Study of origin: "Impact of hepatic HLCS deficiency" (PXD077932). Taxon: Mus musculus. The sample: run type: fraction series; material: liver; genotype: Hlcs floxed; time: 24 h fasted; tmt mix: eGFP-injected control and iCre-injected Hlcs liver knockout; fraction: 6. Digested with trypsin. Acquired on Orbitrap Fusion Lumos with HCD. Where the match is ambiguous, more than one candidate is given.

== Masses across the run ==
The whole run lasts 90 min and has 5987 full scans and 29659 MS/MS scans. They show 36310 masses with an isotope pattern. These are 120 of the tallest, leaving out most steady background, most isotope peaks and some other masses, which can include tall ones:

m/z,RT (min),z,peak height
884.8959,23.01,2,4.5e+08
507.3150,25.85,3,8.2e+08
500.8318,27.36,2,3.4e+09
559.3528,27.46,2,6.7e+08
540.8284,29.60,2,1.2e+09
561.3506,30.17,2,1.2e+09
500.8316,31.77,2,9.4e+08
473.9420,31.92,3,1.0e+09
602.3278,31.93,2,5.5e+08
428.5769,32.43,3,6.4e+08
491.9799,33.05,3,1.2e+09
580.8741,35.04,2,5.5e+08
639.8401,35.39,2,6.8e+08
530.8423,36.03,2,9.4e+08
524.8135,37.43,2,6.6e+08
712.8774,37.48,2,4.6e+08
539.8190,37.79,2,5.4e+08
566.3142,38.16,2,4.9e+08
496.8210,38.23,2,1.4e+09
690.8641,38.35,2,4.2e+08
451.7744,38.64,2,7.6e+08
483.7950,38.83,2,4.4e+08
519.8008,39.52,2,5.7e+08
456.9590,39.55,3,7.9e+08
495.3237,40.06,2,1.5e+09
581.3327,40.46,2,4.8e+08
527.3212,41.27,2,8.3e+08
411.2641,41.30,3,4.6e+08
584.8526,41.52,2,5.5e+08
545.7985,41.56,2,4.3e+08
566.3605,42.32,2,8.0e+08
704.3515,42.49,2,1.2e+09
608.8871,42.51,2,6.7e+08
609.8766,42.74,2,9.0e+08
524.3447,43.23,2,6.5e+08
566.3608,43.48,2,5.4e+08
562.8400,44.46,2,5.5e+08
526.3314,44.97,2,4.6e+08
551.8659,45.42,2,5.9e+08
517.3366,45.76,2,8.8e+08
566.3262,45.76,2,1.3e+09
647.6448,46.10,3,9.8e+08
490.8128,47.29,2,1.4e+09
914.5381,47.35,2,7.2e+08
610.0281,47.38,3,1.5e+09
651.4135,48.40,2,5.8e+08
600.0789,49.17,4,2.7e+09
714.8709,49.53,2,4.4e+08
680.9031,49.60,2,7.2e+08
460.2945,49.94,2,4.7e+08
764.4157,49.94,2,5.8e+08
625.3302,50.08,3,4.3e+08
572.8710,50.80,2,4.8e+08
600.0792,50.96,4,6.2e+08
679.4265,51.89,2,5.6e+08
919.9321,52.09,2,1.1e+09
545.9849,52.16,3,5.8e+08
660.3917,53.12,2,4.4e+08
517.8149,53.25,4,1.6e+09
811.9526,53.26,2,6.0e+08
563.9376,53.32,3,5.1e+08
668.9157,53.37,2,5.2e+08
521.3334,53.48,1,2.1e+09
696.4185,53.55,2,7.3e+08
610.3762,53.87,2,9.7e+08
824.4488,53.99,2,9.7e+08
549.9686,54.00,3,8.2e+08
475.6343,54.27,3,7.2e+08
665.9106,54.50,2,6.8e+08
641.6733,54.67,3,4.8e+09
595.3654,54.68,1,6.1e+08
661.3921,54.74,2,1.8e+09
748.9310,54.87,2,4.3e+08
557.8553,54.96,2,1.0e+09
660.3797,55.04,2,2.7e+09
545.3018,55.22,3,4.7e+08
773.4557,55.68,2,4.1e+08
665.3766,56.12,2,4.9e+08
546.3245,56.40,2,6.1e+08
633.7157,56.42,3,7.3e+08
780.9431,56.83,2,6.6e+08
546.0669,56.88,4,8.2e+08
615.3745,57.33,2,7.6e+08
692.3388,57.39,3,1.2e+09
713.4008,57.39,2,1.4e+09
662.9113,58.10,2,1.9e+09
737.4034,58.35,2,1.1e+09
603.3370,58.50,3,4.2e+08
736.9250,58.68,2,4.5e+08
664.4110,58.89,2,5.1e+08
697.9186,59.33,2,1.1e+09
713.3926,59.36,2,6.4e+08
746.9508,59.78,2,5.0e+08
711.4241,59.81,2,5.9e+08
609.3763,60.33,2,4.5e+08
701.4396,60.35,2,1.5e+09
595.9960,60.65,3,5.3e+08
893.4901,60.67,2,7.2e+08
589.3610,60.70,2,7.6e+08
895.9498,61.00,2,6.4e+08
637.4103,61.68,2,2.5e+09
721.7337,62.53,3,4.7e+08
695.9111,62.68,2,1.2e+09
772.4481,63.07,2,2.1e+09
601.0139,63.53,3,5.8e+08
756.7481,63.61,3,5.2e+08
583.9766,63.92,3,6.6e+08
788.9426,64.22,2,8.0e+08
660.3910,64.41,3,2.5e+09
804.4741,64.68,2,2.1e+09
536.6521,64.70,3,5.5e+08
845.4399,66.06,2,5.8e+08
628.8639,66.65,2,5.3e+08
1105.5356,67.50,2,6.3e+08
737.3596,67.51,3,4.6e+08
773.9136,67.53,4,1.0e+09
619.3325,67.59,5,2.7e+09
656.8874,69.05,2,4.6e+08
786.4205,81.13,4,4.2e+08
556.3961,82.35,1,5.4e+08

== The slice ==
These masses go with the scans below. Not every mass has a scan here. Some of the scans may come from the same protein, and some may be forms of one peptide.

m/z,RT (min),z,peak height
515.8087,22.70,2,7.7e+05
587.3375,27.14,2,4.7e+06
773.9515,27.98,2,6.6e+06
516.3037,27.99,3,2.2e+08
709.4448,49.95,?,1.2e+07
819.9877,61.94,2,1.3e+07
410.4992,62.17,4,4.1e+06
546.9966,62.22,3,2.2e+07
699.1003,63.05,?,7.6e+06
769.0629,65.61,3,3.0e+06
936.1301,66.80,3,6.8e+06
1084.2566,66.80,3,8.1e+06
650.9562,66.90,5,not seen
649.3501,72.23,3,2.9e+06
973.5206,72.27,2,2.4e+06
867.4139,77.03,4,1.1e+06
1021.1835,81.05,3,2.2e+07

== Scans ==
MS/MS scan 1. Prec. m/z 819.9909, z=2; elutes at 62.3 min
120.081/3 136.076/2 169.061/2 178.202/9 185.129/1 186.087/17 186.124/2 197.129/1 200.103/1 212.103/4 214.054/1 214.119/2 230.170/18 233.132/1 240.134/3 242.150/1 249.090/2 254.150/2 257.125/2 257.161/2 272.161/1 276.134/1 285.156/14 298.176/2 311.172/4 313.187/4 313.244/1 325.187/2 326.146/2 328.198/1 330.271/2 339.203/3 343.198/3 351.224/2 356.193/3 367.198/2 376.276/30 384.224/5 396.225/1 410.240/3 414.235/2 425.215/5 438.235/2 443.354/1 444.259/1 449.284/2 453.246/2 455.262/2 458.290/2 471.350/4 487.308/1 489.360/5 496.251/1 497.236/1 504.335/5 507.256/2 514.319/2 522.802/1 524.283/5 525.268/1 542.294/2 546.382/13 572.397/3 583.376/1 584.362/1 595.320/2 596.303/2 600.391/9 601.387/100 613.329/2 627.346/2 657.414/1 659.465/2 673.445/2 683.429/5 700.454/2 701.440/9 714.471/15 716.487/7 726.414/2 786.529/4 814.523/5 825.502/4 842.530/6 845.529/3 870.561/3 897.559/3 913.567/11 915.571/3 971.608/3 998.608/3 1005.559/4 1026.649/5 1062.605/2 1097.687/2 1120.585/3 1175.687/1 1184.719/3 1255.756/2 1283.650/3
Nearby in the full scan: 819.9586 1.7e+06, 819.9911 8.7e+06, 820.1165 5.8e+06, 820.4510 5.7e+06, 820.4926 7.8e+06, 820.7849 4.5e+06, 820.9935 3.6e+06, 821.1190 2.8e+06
Peak assignments: 376.276 -> y1+, 504.335 -> y2+, 601.387 -> y3+, 714.471 -> y4+, 842.530 -> y5+, 913.567 -> y6+, 1026.649 -> y7+, 1097.687 -> y8+, 1184.719 -> y9+, 1255.756 -> y10+, 186.087 -> b2+, 285.156 -> b3+, 384.224 -> b4+, 455.262 -> b5+, 542.294 -> b6+, 613.329 -> b7+, 726.414 -> b8+, 487.308 -> y2-NH3+, 583.376 -> y3-H2O+, 584.362 -> y3-NH3+, 825.502 -> y5-NH3+, 169.061 -> b2-NH3+, 367.198 -> b4-NH3+, 438.235 -> b5-NH3+, 524.283 -> b6-H2O+, 525.268 -> b6-NH3+, 595.320 -> b7-H2O+, 596.303 -> b7-NH3+, 257.161 -> a3+, 185.129 -> internal AL, 186.124 -> internal NV-CO, 200.103 -> internal AQ, 214.119 -> internal NV, 242.150 -> internal QI, 254.150 -> internal SAL-H2O, 272.161 -> internal SAL, 313.187 -> internal NVV, 339.203 -> internal QIP, 343.198 -> internal ASAL, 410.240 -> internal AQIP, 230.170 -> cleaved tag
Interpretation: ANVVASALAQIPQK(tmt)
Assignment confidence: very strong

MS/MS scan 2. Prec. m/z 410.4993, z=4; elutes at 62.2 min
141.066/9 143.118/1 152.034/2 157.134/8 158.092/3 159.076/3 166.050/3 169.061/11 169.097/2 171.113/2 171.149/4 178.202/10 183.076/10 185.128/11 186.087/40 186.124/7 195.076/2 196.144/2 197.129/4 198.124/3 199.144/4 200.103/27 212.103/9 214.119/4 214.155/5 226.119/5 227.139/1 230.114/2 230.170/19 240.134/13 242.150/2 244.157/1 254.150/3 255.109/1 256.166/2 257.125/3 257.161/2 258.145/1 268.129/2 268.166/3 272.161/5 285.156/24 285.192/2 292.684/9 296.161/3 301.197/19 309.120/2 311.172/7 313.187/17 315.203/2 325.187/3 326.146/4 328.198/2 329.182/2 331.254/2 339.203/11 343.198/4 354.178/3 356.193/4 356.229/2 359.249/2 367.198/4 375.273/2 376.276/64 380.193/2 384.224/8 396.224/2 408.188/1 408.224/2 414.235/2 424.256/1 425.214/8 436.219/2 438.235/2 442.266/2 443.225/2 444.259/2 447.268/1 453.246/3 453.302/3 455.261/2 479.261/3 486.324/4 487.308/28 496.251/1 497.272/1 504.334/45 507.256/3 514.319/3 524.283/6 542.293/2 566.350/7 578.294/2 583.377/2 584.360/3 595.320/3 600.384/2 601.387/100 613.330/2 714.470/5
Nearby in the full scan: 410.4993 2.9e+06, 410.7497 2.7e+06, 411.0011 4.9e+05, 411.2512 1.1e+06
Same neutral mass as scan 1, in a different charge state and at about the same time. The peaks in common include that scan's b4+, b5+, b6+, b7+, y1+, y2+, y3+ and y4+.
Peak assignments: 376.276 -> y1+, 504.334 -> y2+, 601.387 -> y3+, 301.197 -> y3++, 714.470 -> y4+, 186.087 -> b2+, 285.156 -> b3+, 384.224 -> b4+, 455.261 -> b5+, 542.293 -> b6+, 613.330 -> b7+, 359.249 -> y1-NH3+, 486.324 -> y2-H2O+, 487.308 -> y2-NH3+, 244.157 -> y2-NH3++, 583.377 -> y3-H2O+, 584.360 -> y3-NH3+, 292.684 -> y3-NH3++, 169.061 -> b2-NH3+, 268.129 -> b3-NH3+, 367.198 -> b4-NH3+, 438.235 -> b5-NH3+, 524.283 -> b6-H2O+, 595.320 -> b7-H2O+, 158.092 -> a2+, 257.161 -> a3+, 356.229 -> a4+, 141.066 -> internal AS-H2O, 143.118 -> internal VA-CO, 157.134 -> internal AL-CO, 159.076 -> internal AS, 171.113 -> internal VA, 171.149 -> internal VV-CO, 185.128 -> internal AL, 186.124 -> internal NV-CO, 198.124 -> internal PQ-CO, 199.144 -> internal VV, 200.103 -> internal AQ, 212.103 -> internal ASA-H2O, 214.119 -> internal NV, 214.155 -> internal QI-CO, 226.119 -> internal PQ, 230.114 -> internal ASA, 240.134 -> internal VAS-H2O, 242.150 -> internal QI, 254.150 -> internal SAL-H2O, 256.166 -> internal ALA, 258.145 -> internal VAS, 272.161 -> internal SAL, 313.187 -> internal NVV, 329.182 -> internal VASA, 339.203 -> internal QIP, 343.198 -> internal ASAL, 230.170 -> cleaved tag
Interpretation: ANVVASALAQIPQK(tmt)
Assignment confidence: very strong

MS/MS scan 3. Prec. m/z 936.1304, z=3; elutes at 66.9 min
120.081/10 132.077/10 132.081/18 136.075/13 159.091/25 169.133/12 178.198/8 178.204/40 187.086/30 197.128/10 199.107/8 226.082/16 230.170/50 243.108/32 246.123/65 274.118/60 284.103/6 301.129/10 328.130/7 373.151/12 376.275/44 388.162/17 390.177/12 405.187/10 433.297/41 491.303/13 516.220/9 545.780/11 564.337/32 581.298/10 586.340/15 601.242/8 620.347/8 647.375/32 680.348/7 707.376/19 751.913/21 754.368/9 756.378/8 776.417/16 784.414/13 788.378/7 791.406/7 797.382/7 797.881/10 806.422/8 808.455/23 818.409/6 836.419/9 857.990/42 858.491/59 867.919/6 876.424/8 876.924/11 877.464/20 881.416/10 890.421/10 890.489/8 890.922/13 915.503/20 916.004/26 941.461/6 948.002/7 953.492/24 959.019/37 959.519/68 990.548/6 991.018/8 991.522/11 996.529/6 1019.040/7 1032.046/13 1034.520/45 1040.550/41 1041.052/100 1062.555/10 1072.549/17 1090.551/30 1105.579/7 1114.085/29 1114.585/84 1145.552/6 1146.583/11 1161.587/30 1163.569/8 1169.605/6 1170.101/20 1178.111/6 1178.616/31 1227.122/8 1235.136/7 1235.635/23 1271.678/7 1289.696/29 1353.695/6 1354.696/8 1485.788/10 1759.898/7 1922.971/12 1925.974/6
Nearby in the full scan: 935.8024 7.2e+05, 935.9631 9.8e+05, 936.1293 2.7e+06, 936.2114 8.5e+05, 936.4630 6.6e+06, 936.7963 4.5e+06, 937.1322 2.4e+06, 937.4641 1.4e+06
Peak assignments: 376.275 -> y1+, 433.297 -> y2+, 564.337 -> y3+, 941.461 -> y6+, 1353.695 -> y10+, 991.018 -> y16++, 1072.549 -> y17++, 274.118 -> b2+, 388.162 -> b3+, 516.220 -> b4+, 876.924 -> b15++, 647.375 -> y4-CH4SO+, 776.417 -> y5-CH4SO+, 877.464 -> y6-CH4SO+, 990.548 -> y7-CH4SO+, 1289.696 -> y10-CH4SO+, 959.019 -> y16-CH4SO++, 1040.550 -> y17-CH4SO++, 867.919 -> b15-H2O++, 246.123 -> a2+, 120.081 -> F immonium, 136.075 -> Y immonium, 159.091 -> W immonium, 230.170 -> cleaved tag, 959.519 -> y16-CH4SO++ iso1, 991.522 -> y16++ iso1, 1041.052 -> y17-CH4SO++ iso1, 1354.696 -> y10+ iso1
Interpretation: SWNQFYSDVLGRPTTLTEM(ox)MGK(tmt)
Assignment confidence: very strong

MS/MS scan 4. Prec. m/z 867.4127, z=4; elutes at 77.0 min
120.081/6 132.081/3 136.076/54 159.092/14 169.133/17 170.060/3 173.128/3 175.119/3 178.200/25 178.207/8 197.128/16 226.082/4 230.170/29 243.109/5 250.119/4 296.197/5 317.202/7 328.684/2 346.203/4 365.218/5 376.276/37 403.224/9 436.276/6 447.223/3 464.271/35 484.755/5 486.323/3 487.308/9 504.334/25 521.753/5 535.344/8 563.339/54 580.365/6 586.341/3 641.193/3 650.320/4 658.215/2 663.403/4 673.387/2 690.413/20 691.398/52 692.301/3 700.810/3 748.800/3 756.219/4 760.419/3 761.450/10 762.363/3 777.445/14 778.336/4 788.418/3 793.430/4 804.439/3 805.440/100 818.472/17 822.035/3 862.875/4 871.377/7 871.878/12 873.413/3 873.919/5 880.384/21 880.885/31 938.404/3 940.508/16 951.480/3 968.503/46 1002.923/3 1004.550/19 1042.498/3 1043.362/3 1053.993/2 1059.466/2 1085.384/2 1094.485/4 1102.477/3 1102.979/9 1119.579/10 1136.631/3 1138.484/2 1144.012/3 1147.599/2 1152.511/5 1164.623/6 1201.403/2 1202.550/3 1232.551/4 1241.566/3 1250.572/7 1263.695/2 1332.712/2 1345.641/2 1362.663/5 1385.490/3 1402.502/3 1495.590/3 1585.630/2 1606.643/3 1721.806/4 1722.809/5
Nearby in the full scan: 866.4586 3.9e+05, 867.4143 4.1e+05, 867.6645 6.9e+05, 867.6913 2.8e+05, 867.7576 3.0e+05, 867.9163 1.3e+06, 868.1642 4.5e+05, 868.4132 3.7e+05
Peak assignments: 376.276 -> y1+, 504.334 -> y2+, 690.413 -> y3+, 761.450 -> y4+, 818.472 -> y5+, 1004.550 -> y6+, 1119.579 -> y7+, 1362.663 -> y9+, 880.384 -> y12++, 1102.477 -> y16++, 317.202 -> b1+, 464.271 -> b2+, 563.339 -> b3+, 691.398 -> b4+, 805.440 -> b5+, 968.503 -> b6+, 1164.623 -> b8+, 1263.695 -> b9+, 486.323 -> y2-H2O+, 487.308 -> y2-NH3+, 1345.641 -> y9-NH3+, 871.377 -> y12-H2O++, 1241.566 -> y19-NH3++, 673.387 -> b4-H2O+, 788.418 -> b5-NH3+, 951.480 -> b6-NH3+, 1147.599 -> b8-NH3+, 1332.712 -> b10-H2O+, 436.276 -> a2+, 535.344 -> a3+, 663.403 -> a4+, 777.445 -> a5+, 940.508 -> a6+, 1136.631 -> a8+, 169.133 -> internal PV-CO, 197.128 -> internal PV, 243.109 -> internal QN, 296.197 -> internal PVV, 756.219 -> internal PFD(ca)QDD, 120.081 -> F immonium, 136.076 -> Y immonium, 159.092 -> W immonium, 230.170 -> cleaved tag, 871.878 -> y12-H2O++ iso1, 880.885 -> y12++ iso1
Interpretation: (tmt)-SFVQNYPVVSIEDPFDQDDWGAWQK(tmt) and a calcium ion in place of two protons (+37.947 Da), position not fixed by the fragments
Assignment confidence: strong

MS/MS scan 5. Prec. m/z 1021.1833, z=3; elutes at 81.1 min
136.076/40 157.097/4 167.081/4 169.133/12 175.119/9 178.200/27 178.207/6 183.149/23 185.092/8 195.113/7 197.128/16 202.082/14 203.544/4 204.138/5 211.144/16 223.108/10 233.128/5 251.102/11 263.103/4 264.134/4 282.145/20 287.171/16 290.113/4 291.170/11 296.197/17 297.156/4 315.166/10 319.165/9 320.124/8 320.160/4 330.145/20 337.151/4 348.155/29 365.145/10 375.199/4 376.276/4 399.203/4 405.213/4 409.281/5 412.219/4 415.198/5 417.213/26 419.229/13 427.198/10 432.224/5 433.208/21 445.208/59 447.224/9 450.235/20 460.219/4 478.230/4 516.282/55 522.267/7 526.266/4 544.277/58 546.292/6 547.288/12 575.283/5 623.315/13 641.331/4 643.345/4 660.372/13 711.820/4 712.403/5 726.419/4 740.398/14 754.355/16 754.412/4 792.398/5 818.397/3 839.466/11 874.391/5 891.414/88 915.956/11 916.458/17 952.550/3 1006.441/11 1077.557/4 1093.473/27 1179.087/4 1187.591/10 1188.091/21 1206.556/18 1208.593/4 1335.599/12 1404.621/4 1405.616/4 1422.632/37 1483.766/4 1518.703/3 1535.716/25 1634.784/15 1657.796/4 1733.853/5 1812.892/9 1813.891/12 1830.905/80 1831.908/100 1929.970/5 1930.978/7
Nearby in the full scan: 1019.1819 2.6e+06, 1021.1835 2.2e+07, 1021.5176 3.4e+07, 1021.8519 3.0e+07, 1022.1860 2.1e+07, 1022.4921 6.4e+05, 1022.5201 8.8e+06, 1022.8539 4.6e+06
Peak assignments: 175.119 -> y1+, 375.199 -> y3+, 522.267 -> y4+, 623.315 -> y5+, 754.355 -> y6+, 891.414 -> y7+, 1006.441 -> y8+, 1093.473 -> y9+, 1206.556 -> y10+, 1335.599 -> y11+, 1422.632 -> y12+, 711.820 -> y12++, 1535.716 -> y13+, 1634.784 -> y14+, 1733.853 -> y15+, 1830.905 -> y16+, 915.956 -> y16++, 1929.970 -> y17+, 1187.591 -> y21++, 251.102 -> b2+, 365.145 -> b4+, 478.230 -> b5+, 575.283 -> b6+, 874.391 -> y7-NH3+, 1404.621 -> y12-H2O+, 1405.616 -> y12-NH3+, 1812.892 -> y16-H2O+, 1813.891 -> y16-NH3+, 1179.087 -> y21-NH3++, 290.113 -> b3-H2O+, 460.219 -> b5-H2O+, 223.108 -> a2+, 337.151 -> a4+, 450.235 -> a5+, 547.288 -> a6+, 202.082 -> internal SGG, 264.134 -> internal PPS-H2O, 282.145 -> internal PPS, 296.197 -> internal VPV, 315.166 -> internal SGGL, 320.160 -> internal TFA, 330.145 -> internal PSY-H2O, 348.155 -> internal PSY, 409.281 -> internal PVVL, 445.208 -> internal PPSY, 447.224 -> internal PSYV, 544.277 -> internal PPSYV, 641.331 -> internal PPSYVP, 643.345 -> internal PSYVPV, 136.076 -> Y immonium, 916.458 -> y16++ iso1, 1188.091 -> y21++ iso1, 1831.908 -> y16+ iso1, 1930.978 -> y17+ iso1
Interpretation: YSGGLPLPPSYVPVVLSELSDHMTFAER
Assignment confidence: very strong

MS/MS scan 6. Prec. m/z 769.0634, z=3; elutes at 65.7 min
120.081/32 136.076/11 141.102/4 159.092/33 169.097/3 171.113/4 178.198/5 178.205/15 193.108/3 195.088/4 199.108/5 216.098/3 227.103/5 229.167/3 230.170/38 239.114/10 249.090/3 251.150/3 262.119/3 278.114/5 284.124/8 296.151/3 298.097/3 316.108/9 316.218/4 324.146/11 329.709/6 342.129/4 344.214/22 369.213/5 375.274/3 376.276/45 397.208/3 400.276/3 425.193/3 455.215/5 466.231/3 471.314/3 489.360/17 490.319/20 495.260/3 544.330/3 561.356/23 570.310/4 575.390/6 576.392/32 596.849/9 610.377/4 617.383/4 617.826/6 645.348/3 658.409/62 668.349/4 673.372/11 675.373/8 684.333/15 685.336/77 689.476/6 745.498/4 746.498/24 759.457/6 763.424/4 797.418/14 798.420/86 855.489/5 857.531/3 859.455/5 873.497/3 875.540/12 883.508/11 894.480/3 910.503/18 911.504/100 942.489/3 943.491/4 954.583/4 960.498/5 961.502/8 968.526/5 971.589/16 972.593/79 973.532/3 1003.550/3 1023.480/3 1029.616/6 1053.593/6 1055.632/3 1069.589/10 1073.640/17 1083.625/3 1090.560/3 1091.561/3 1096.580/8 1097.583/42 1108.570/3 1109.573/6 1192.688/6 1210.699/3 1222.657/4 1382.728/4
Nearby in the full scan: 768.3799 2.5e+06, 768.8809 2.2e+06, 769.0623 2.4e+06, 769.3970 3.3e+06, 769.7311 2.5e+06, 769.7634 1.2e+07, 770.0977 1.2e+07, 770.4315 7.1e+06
Peak assignments: 376.276 -> y1+, 490.319 -> y2+, 561.356 -> y3+, 658.409 -> y4+, 329.709 -> y4++, 759.457 -> y5+, 873.497 -> y6+, 171.113 -> b2+, 1023.480 -> b10+, 544.330 -> y3-NH3+, 855.489 -> y6-H2O+, 1003.550 -> y7-NH3+, 120.081 -> F immonium, 136.076 -> Y immonium, 230.170 -> cleaved tag
Interpretation: LGFETTM(ox)LGGYVFNTPANK(tmt)
Assignment confidence: strong

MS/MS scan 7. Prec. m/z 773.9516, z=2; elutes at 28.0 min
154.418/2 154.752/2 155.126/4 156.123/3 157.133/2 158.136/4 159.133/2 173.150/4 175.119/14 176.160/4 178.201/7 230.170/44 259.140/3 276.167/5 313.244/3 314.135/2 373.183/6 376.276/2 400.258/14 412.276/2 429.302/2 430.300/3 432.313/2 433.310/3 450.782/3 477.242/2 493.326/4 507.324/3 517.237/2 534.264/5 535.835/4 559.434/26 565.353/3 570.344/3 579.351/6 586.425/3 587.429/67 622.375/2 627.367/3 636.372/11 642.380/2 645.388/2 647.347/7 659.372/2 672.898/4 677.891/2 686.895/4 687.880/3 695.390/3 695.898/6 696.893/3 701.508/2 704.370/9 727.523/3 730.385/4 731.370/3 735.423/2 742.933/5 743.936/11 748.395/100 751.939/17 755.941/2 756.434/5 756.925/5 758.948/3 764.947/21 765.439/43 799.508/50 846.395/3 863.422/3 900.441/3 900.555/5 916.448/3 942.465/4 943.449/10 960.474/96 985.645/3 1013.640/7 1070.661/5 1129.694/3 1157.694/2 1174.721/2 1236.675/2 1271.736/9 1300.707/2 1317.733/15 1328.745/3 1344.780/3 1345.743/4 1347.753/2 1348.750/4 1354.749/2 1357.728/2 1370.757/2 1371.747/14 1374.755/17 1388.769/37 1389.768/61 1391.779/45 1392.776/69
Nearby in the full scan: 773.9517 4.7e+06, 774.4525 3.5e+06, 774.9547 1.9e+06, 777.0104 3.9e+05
Peak assignments: 175.119 -> y1+, 276.167 -> y2+, 477.242 -> y4+, 534.264 -> y5+, 647.347 -> y6+, 748.395 -> y7+, 863.422 -> y8+, 960.474 -> y9+, 587.429 -> b1+, 799.508 -> b3+, 900.555 -> b4+, 1013.640 -> b5+, 507.324 -> b5++, 1070.661 -> b6+, 535.835 -> b6++, 1157.694 -> b7+, 579.351 -> b7++, 1271.736 -> b8+, 636.372 -> b8++, 686.895 -> b9++, 259.140 -> y2-NH3+, 373.183 -> y3-NH3+, 517.237 -> y5-NH3+, 730.385 -> y7-H2O+, 731.370 -> y7-NH3+, 846.395 -> y8-NH3+, 942.465 -> y9-H2O+, 943.449 -> y9-NH3+, 570.344 -> b7-H2O++, 627.367 -> b8-H2O++, 677.891 -> b9-H2O++, 559.434 -> a1+, 985.645 -> a5+, 1129.694 -> a7+, 764.947 -> prec-H2O++, 765.439 -> prec-NH3++, 314.135 -> internal PDT, 230.170 -> cleaved tag
Interpretation: (tmt)-K(tmt)PDTLGSNTR
Assignment confidence: very strong

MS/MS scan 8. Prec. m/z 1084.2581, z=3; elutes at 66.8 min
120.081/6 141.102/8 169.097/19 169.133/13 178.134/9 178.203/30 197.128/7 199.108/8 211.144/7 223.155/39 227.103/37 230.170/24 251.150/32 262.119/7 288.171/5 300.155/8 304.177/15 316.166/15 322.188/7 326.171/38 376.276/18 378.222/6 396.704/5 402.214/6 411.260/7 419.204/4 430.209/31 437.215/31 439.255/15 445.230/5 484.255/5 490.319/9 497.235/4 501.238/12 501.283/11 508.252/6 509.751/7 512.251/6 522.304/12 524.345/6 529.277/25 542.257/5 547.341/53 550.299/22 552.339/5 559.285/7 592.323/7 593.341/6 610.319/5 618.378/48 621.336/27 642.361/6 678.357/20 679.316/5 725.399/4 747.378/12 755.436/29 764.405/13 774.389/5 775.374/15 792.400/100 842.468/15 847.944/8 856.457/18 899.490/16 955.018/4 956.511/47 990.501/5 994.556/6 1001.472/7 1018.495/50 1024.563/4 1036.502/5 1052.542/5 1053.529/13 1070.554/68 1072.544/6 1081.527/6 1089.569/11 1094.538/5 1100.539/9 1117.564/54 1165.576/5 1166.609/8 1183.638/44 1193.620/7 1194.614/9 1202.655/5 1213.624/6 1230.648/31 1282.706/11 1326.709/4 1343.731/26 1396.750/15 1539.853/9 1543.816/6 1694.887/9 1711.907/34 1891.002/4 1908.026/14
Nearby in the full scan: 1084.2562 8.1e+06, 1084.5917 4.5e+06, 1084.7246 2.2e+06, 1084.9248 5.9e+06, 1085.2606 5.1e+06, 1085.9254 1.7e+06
Peak assignments: 376.276 -> y1+, 490.319 -> y2+, 547.341 -> y3+, 618.378 -> y4+, 755.436 -> y5+, 378.222 -> y5++, 842.468 -> y6+, 899.490 -> y7+, 956.511 -> y8+, 1070.554 -> y9+, 1183.638 -> y10+, 592.323 -> y10++, 1282.706 -> y11+, 1396.750 -> y12+, 1543.816 -> y13+, 1711.907 -> y15+, 856.457 -> y15++, 1908.026 -> y17+, 251.150 -> b2+, 322.188 -> b3+, 437.215 -> b4+, 550.299 -> b5+, 621.336 -> b6+, 678.357 -> b7+, 792.400 -> b8+, 396.704 -> b8++, 445.230 -> b9++, 1018.495 -> b10+, 509.751 -> b10++, 1117.564 -> b11+, 559.285 -> b11++, 1230.648 -> b12+, 1343.731 -> b13+, 1539.853 -> b15+, 1052.542 -> y9-H2O+, 1053.529 -> y9-NH3+, 1166.609 -> y10-NH3+, 1694.887 -> y15-NH3+, 847.944 -> y15-NH3++, 1891.002 -> y17-NH3+, 304.177 -> b3-H2O+, 419.204 -> b4-H2O+, 774.389 -> b8-H2O+, 775.374 -> b8-NH3+, 1001.472 -> b10-NH3+, 501.238 -> b10-NH3++, 1100.539 -> b11-NH3+, 1213.624 -> b12-NH3+, 1326.709 -> b13-NH3+, 223.155 -> a2+, 522.304 -> a5+, 593.341 -> a6+, 764.405 -> a8+, 990.501 -> a10+, 1089.569 -> a11+, 1202.655 -> a12+, 141.102 -> internal PA-CO, 169.097 -> internal PA, 169.133 -> internal PV-CO, 197.128 -> internal PV, 199.108 -> internal PE-CO, 211.144 -> internal LP, 227.103 -> internal PE, 262.119 -> internal FN, 300.155 -> internal IAD, 316.166 -> internal PAF, 326.171 -> internal PEV, 430.209 -> internal PAFN, 439.255 -> internal PEVI, 529.277 -> internal PAFNV, 552.339 -> internal PEVIL, 642.361 -> internal PAFNVI, 120.081 -> F immonium, 230.170 -> cleaved tag
Interpretation: HIADLAGNPEVILPVPAFNVINGGSHAGNK(tmt)
Assignment confidence: very strong

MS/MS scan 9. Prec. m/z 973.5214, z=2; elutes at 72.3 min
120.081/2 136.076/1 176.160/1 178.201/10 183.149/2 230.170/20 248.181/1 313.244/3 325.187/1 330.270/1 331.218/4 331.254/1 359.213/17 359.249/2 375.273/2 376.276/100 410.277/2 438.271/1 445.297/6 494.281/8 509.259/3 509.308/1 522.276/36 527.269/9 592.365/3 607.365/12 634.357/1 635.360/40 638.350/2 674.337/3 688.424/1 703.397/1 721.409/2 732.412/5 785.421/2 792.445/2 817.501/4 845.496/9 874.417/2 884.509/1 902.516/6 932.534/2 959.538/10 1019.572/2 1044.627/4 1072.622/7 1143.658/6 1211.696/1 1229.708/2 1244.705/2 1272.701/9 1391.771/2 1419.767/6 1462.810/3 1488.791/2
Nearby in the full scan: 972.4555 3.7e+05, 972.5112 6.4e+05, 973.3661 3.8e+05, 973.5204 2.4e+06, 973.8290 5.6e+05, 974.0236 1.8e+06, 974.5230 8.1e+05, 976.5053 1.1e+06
Peak assignments: 376.276 -> y1+, 527.269 -> y2+, 674.337 -> y3+, 874.417 -> y5+, 359.213 -> b1+, 522.276 -> b2+, 635.360 -> b3+, 732.412 -> b4+, 845.496 -> b5+, 902.516 -> b6+, 959.538 -> b7+, 1072.622 -> b8+, 1143.658 -> b9+, 1272.701 -> b10+, 1419.767 -> b11+, 359.249 -> y1-NH3+, 509.259 -> y2-H2O+, 884.509 -> b6-H2O+, 331.218 -> a1+, 494.281 -> a2+, 607.365 -> a3+, 817.501 -> a5+, 1044.627 -> a8+, 1244.705 -> a10+, 1391.771 -> a11+, 325.187 -> internal PIGG, 438.271 -> internal PIGGL, 509.308 -> internal PIGGLA, 120.081 -> F immonium, 136.076 -> Y immonium, 230.170 -> cleaved tag
Interpretation: (tmt)-EYLPIGGLAEFC(triox)K(tmt)
Assignment confidence: strong

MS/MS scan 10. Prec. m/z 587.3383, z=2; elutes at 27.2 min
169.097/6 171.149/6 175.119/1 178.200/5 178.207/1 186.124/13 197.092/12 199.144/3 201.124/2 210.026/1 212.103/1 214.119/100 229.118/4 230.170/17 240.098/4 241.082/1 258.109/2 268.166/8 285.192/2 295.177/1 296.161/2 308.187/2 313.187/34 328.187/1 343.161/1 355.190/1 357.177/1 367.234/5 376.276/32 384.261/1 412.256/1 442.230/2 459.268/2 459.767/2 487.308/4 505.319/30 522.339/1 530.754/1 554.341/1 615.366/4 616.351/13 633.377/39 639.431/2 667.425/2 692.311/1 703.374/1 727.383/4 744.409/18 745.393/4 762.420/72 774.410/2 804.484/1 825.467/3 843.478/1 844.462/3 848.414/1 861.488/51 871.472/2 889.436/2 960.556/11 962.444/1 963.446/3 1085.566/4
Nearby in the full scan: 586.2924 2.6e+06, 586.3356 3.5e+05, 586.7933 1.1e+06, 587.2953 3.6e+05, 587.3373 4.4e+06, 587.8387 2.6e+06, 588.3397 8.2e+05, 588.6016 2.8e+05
Peak assignments: 376.276 -> y1+, 505.319 -> y2+, 633.377 -> y3+, 762.420 -> y4+, 861.488 -> y5+, 960.556 -> y6+, 214.119 -> b2+, 313.187 -> b3+, 412.256 -> b4+, 487.308 -> y2-H2O+, 615.366 -> y3-H2O+, 616.351 -> y3-NH3+, 744.409 -> y4-H2O+, 745.393 -> y4-NH3+, 843.478 -> y5-H2O+, 844.462 -> y5-NH3+, 197.092 -> b2-NH3+, 295.177 -> b3-H2O+, 296.161 -> b3-NH3+, 186.124 -> a2+, 285.192 -> a3+, 384.261 -> a4+, 171.149 -> internal VV-CO, 199.144 -> internal VV, 201.124 -> internal VE-CO, 229.118 -> internal VE, 240.098 -> internal EQ-H2O, 258.109 -> internal EQ, 328.187 -> internal VVE, 357.177 -> internal VEQ, 442.230 -> internal NVVE, 230.170 -> cleaved tag
Interpretation: VNVVEQEK(tmt)
Assignment confidence: very strong

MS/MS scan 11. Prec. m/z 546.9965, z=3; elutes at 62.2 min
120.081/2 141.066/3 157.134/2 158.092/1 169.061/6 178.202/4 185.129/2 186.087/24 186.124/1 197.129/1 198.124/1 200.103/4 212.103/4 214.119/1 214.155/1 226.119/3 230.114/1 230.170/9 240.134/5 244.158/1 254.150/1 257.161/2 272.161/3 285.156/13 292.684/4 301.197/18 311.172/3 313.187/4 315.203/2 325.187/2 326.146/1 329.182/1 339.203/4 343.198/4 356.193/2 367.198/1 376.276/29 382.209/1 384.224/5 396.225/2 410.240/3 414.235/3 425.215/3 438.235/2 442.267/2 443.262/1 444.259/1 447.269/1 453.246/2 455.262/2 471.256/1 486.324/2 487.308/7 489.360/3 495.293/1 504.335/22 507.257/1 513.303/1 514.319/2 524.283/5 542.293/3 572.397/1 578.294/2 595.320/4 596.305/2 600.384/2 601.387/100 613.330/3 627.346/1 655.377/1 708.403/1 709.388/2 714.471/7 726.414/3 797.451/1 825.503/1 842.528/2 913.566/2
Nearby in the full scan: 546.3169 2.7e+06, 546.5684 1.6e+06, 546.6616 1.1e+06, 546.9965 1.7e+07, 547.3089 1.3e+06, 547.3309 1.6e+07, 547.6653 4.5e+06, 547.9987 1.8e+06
The same neutral mass as scan 1, in a different charge state and at about the same time. Recurring here: that scan's b7+, b8+, y1+, y2+, y3+, y4+, y5+ and y6+.
Peak assignments: 376.276 -> y1+, 504.335 -> y2+, 601.387 -> y3+, 301.197 -> y3++, 714.471 -> y4+, 842.528 -> y5+, 913.566 -> y6+, 186.087 -> b2+, 285.156 -> b3+, 384.224 -> b4+, 455.262 -> b5+, 542.293 -> b6+, 613.330 -> b7+, 726.414 -> b8+, 797.451 -> b9+, 486.324 -> y2-H2O+, 487.308 -> y2-NH3+, 244.158 -> y2-NH3++, 292.684 -> y3-NH3++, 825.503 -> y5-NH3+, 169.061 -> b2-NH3+, 367.198 -> b4-NH3+, 438.235 -> b5-NH3+, 524.283 -> b6-H2O+, 595.320 -> b7-H2O+, 596.305 -> b7-NH3+, 708.403 -> b8-H2O+, 709.388 -> b8-NH3+, 158.092 -> a2+, 257.161 -> a3+, 157.134 -> internal AL-CO, 185.129 -> internal AL, 186.124 -> internal NV-CO, 198.124 -> internal PQ-CO, 200.103 -> internal AQ, 212.103 -> internal ASA-H2O, 214.119 -> internal NV, 226.119 -> internal PQ, 230.114 -> internal ASA, 254.150 -> internal SAL-H2O, 272.161 -> internal SAL, 313.187 -> internal NVV, 329.182 -> internal VASA, 339.203 -> internal QIP, 343.198 -> internal ASAL, 410.240 -> internal AQIP, 230.170 -> cleaved tag
Interpretation: ANVVASALAQIPQK(tmt)
Assignment confidence: very strong

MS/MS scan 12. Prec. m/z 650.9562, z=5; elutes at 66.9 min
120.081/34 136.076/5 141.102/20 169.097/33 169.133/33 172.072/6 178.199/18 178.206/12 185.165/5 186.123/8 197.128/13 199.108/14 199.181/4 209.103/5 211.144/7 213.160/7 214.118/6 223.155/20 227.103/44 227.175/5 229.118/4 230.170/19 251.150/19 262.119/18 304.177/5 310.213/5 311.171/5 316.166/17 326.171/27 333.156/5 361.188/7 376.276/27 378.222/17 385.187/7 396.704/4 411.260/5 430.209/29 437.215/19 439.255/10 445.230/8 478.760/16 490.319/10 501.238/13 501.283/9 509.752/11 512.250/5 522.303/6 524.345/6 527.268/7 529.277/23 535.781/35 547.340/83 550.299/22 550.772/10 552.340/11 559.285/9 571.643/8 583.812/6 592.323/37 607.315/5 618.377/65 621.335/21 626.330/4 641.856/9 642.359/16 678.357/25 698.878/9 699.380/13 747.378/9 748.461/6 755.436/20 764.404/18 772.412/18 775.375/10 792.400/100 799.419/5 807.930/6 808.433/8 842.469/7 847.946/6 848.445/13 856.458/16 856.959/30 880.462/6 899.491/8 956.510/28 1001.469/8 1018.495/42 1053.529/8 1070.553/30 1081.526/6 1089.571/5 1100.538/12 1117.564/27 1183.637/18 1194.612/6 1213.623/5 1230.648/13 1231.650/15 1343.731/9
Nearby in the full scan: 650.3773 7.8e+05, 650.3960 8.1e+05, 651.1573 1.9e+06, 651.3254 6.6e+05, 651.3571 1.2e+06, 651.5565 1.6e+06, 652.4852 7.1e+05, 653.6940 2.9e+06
Same neutral mass as scan 8, at another charge and at about the same time. The peaks in common include scan 8's y5++, y6+, y7+, y8+, y9+, y10+, y10++ and y15++.
Peak assignments: 376.276 -> y1+, 490.319 -> y2+, 547.340 -> y3+, 618.377 -> y4+, 755.436 -> y5+, 378.222 -> y5++, 842.469 -> y6+, 899.491 -> y7+, 956.510 -> y8+, 478.760 -> y8++, 1070.553 -> y9+, 535.781 -> y9++, 1183.637 -> y10+, 592.323 -> y10++, 641.856 -> y11++, 698.878 -> y12++, 772.412 -> y13++, 807.930 -> y14++, 856.458 -> y15++, 251.150 -> b2+, 437.215 -> b4+, 550.299 -> b5+, 621.335 -> b6+, 311.171 -> b6++, 678.357 -> b7+, 792.400 -> b8+, 396.704 -> b8++, 445.230 -> b9++, 1018.495 -> b10+, 509.752 -> b10++, 1117.564 -> b11+, 559.285 -> b11++, 1230.648 -> b12+, 1343.731 -> b13+, 1053.529 -> y9-NH3+, 527.268 -> y9-NH3++, 583.812 -> y10-NH3++, 799.419 -> y14-NH3++, 847.946 -> y15-NH3++, 304.177 -> b3-H2O+, 775.375 -> b8-NH3+, 1001.469 -> b10-NH3+, 501.238 -> b10-NH3++, 1100.538 -> b11-NH3+, 550.772 -> b11-NH3++, 1213.623 -> b12-NH3+, 607.315 -> b12-NH3++, 223.155 -> a2+, 522.303 -> a5+, 764.404 -> a8+, 1089.571 -> a11+, 141.102 -> internal PA-CO, 169.097 -> internal PA, 169.133 -> internal PV-CO, 172.072 -> internal GN, 185.165 -> internal VI-CO, 186.123 -> internal NV-CO, 197.128 -> internal PV, 199.108 -> internal PE-CO, 199.181 -> internal IL-CO, 209.103 -> internal HA, 211.144 -> internal LP, 213.160 -> internal VI, 214.118 -> internal NV, 227.103 -> internal PE, 227.175 -> internal IL, 229.118 -> internal DL, 262.119 -> internal FN, 310.213 -> internal LPV, 316.166 -> internal PAF, 326.171 -> internal PEV, 333.156 -> internal AFN, 361.188 -> internal FNV, 430.209 -> internal PAFN, 439.255 -> internal PEVI, 529.277 -> internal PAFNV, 552.340 -> internal PEVIL, 626.330 -> internal PVPAFN, 642.359 -> internal PAFNVI, 120.081 -> F immonium, 230.170 -> cleaved tag, 699.380 -> y12++ iso1, 808.433 -> y14++ iso1, 856.959 -> y15++ iso1, 1231.650 -> b12+ iso1
Interpretation: HIADLAGNPEVILPVPAFNVINGGSHAGNK(tmt)
Assignment confidence: very strong

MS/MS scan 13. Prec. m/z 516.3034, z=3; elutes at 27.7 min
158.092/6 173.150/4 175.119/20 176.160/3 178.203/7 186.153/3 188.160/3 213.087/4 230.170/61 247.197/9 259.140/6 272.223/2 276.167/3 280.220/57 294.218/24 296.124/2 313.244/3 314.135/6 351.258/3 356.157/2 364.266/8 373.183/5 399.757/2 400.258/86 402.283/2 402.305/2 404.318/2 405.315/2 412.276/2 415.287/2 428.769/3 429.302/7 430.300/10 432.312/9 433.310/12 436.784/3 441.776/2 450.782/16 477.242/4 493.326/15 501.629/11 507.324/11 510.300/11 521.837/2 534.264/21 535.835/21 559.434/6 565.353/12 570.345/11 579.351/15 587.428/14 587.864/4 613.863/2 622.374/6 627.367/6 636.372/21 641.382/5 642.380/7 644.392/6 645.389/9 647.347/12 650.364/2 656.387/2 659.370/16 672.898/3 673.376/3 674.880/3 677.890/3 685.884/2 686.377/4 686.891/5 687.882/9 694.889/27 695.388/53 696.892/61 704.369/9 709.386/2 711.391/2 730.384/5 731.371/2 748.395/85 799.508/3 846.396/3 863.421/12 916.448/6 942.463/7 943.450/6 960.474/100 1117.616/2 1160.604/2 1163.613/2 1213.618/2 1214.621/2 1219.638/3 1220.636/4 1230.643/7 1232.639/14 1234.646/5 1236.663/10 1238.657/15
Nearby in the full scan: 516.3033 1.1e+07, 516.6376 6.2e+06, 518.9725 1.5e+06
The same neutral mass as scan 7, at another charge and at about the same time. The peaks in common include scan 7's y1+, y2+, y4+, y5+, y6+, y7+, y8+ and y9+.
Peak assignments: 175.119 -> y1+, 276.167 -> y2+, 477.242 -> y4+, 534.264 -> y5+, 647.347 -> y6+, 748.395 -> y7+, 863.421 -> y8+, 960.474 -> y9+, 587.428 -> b1+, 294.218 -> b1++, 799.508 -> b3+, 400.258 -> b3++, 450.782 -> b4++, 507.324 -> b5++, 535.835 -> b6++, 579.351 -> b7++, 636.372 -> b8++, 686.891 -> b9++, 158.092 -> y1-NH3+, 259.140 -> y2-NH3+, 373.183 -> y3-NH3+, 730.384 -> y7-H2O+, 731.371 -> y7-NH3+, 846.396 -> y8-NH3+, 942.463 -> y9-H2O+, 943.450 -> y9-NH3+, 441.776 -> b4-H2O++, 570.345 -> b7-H2O++, 627.367 -> b8-H2O++, 677.890 -> b9-H2O++, 559.434 -> a1+, 510.300 -> prec-H2O+++, 213.087 -> internal PD, 296.124 -> internal PDT-H2O, 314.135 -> internal PDT, 230.170 -> cleaved tag
Interpretation: (tmt)-K(tmt)PDTLGSNTR
Assignment confidence: very strong

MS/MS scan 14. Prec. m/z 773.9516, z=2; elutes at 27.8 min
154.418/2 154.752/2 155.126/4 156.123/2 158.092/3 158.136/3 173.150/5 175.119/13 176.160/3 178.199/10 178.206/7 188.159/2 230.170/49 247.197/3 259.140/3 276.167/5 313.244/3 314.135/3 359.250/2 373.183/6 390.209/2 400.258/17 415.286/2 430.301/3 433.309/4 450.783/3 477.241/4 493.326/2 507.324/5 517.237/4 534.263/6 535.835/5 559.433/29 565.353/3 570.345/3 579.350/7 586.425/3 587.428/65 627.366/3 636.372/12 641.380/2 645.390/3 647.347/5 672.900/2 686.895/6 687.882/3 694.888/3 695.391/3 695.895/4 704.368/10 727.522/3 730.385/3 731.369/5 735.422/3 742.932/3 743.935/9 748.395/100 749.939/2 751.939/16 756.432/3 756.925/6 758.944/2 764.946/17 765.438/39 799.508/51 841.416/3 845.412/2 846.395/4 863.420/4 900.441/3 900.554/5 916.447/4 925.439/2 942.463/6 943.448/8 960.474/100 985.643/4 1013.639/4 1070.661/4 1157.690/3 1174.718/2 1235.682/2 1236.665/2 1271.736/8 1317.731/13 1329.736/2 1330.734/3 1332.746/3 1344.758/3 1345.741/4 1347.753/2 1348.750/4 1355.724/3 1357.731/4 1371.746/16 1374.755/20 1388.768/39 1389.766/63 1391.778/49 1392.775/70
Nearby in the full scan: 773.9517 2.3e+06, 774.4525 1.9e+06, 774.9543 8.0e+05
Same precursor as scan 7 and at about the same time. Shared peaks include that scan's y1+, y2+, y4+, y5+, y6+, y7+, y8+ and y9+.
Peak assignments: 175.119 -> y1+, 276.167 -> y2+, 390.209 -> y3+, 477.241 -> y4+, 534.263 -> y5+, 647.347 -> y6+, 748.395 -> y7+, 863.420 -> y8+, 960.474 -> y9+, 587.428 -> b1+, 799.508 -> b3+, 900.554 -> b4+, 1013.639 -> b5+, 507.324 -> b5++, 1070.661 -> b6+, 535.835 -> b6++, 1157.690 -> b7+, 579.350 -> b7++, 1271.736 -> b8+, 636.372 -> b8++, 686.895 -> b9++, 158.092 -> y1-NH3+, 259.140 -> y2-NH3+, 373.183 -> y3-NH3+, 517.237 -> y5-NH3+, 730.385 -> y7-H2O+, 731.369 -> y7-NH3+, 845.412 -> y8-H2O+, 846.395 -> y8-NH3+, 942.463 -> y9-H2O+, 943.448 -> y9-NH3+, 570.345 -> b7-H2O++, 627.366 -> b8-H2O++, 559.433 -> a1+, 985.643 -> a5+, 764.946 -> prec-H2O++, 765.438 -> prec-NH3++, 314.135 -> internal PDT, 230.170 -> cleaved tag
Interpretation: (tmt)-K(tmt)PDTLGSNTR
Assignment confidence: very strong

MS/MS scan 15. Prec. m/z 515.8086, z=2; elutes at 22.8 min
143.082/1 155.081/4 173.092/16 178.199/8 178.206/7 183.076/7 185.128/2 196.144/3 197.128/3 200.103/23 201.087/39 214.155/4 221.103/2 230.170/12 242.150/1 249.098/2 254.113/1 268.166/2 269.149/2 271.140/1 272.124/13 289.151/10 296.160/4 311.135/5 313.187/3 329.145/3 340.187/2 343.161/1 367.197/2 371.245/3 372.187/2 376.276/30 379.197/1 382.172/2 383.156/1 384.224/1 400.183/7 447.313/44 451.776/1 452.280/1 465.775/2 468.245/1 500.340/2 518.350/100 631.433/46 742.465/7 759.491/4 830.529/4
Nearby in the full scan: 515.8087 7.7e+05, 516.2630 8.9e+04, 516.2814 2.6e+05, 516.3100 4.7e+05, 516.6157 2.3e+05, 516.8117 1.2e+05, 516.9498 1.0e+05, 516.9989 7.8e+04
Peak assignments: 376.276 -> y1+, 447.313 -> y2+, 518.350 -> y3+, 631.433 -> y4+, 759.491 -> y5+, 830.529 -> y6+, 201.087 -> b2+, 272.124 -> b3+, 400.183 -> b4+, 500.340 -> y3-H2O+, 742.465 -> y5-NH3+, 183.076 -> b2-H2O+, 254.113 -> b3-H2O+, 382.172 -> b4-H2O+, 383.156 -> b4-NH3+, 173.092 -> a2+, 372.187 -> a4+, 143.082 -> internal AA, 185.128 -> internal IA, 200.103 -> internal AQ, 214.155 -> internal QI-CO, 242.150 -> internal QI, 311.135 -> internal EAQ-H2O, 313.187 -> internal AQI, 329.145 -> internal EAQ, 384.224 -> internal AQIA, 230.170 -> cleaved tag
Interpretation: AEAQIAAK(tmt)
Assignment confidence: very strong

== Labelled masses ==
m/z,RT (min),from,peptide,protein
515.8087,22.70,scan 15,AEAQIAAK(tmt),Got2
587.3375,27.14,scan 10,VNVVEQEK(tmt),Eno1
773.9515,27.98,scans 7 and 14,(tmt)-K(tmt)PDTLGSNTR,Ugt2b1
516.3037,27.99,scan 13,(tmt)-K(tmt)PDTLGSNTR,Ugt2b1
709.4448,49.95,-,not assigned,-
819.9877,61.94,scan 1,ANVVASALAQIPQK(tmt),Ugt2b1
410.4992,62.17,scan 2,ANVVASALAQIPQK(tmt),Ugt2b1
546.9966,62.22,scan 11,ANVVASALAQIPQK(tmt),Ugt2b1
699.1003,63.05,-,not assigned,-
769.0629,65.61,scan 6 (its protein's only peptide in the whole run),LGFETTM(ox)LGGYVFNTPANK(tmt),Nat2 (rests on one peptide)
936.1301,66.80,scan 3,SWNQFYSDVLGRPTTLTEM(ox)MGK(tmt),Ugt2b1
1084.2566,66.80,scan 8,HIADLAGNPEVILPVPAFNVINGGSHAGNK(tmt),Eno1
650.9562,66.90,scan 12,HIADLAGNPEVILPVPAFNVINGGSHAGNK(tmt),Eno1
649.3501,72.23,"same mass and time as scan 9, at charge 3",(tmt)-EYLPIGGLAEFC(triox)K(tmt),Got2
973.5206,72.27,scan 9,(tmt)-EYLPIGGLAEFC(triox)K(tmt),Got2
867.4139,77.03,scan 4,(tmt)-SFVQNYPVVSIEDPFDQDDWGAWQK(tmt) with a calcium ion in place of two protons (+37.947 Da) (unlocalised),Eno1
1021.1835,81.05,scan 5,YSGGLPLPPSYVPVVLSELSDHMTFAER,Ugt2b1

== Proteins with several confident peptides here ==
- Scans 1, 2, 3, 5, 7, 11, 13 and 14: 4 peptides of UDP-glucuronosyltransferase (Ugt2b1, Q8R084). These scans cover residues 184-211, 232-253, 322-335 and 344-353 of its 529 residues.
- Scans 4, 8, 10 and 12: 3 peptides of Alpha-enolase (Eno1, P17182). These scans cover residues 82-89, 133-162 and 282-306 of its 434 residues.
- Scans 9 and 15: 2 peptides of Aspartate aminotransferase, mitochondrial (Got2, P05202). These scans cover residues 83-90 and 95-107 of its 430 residues.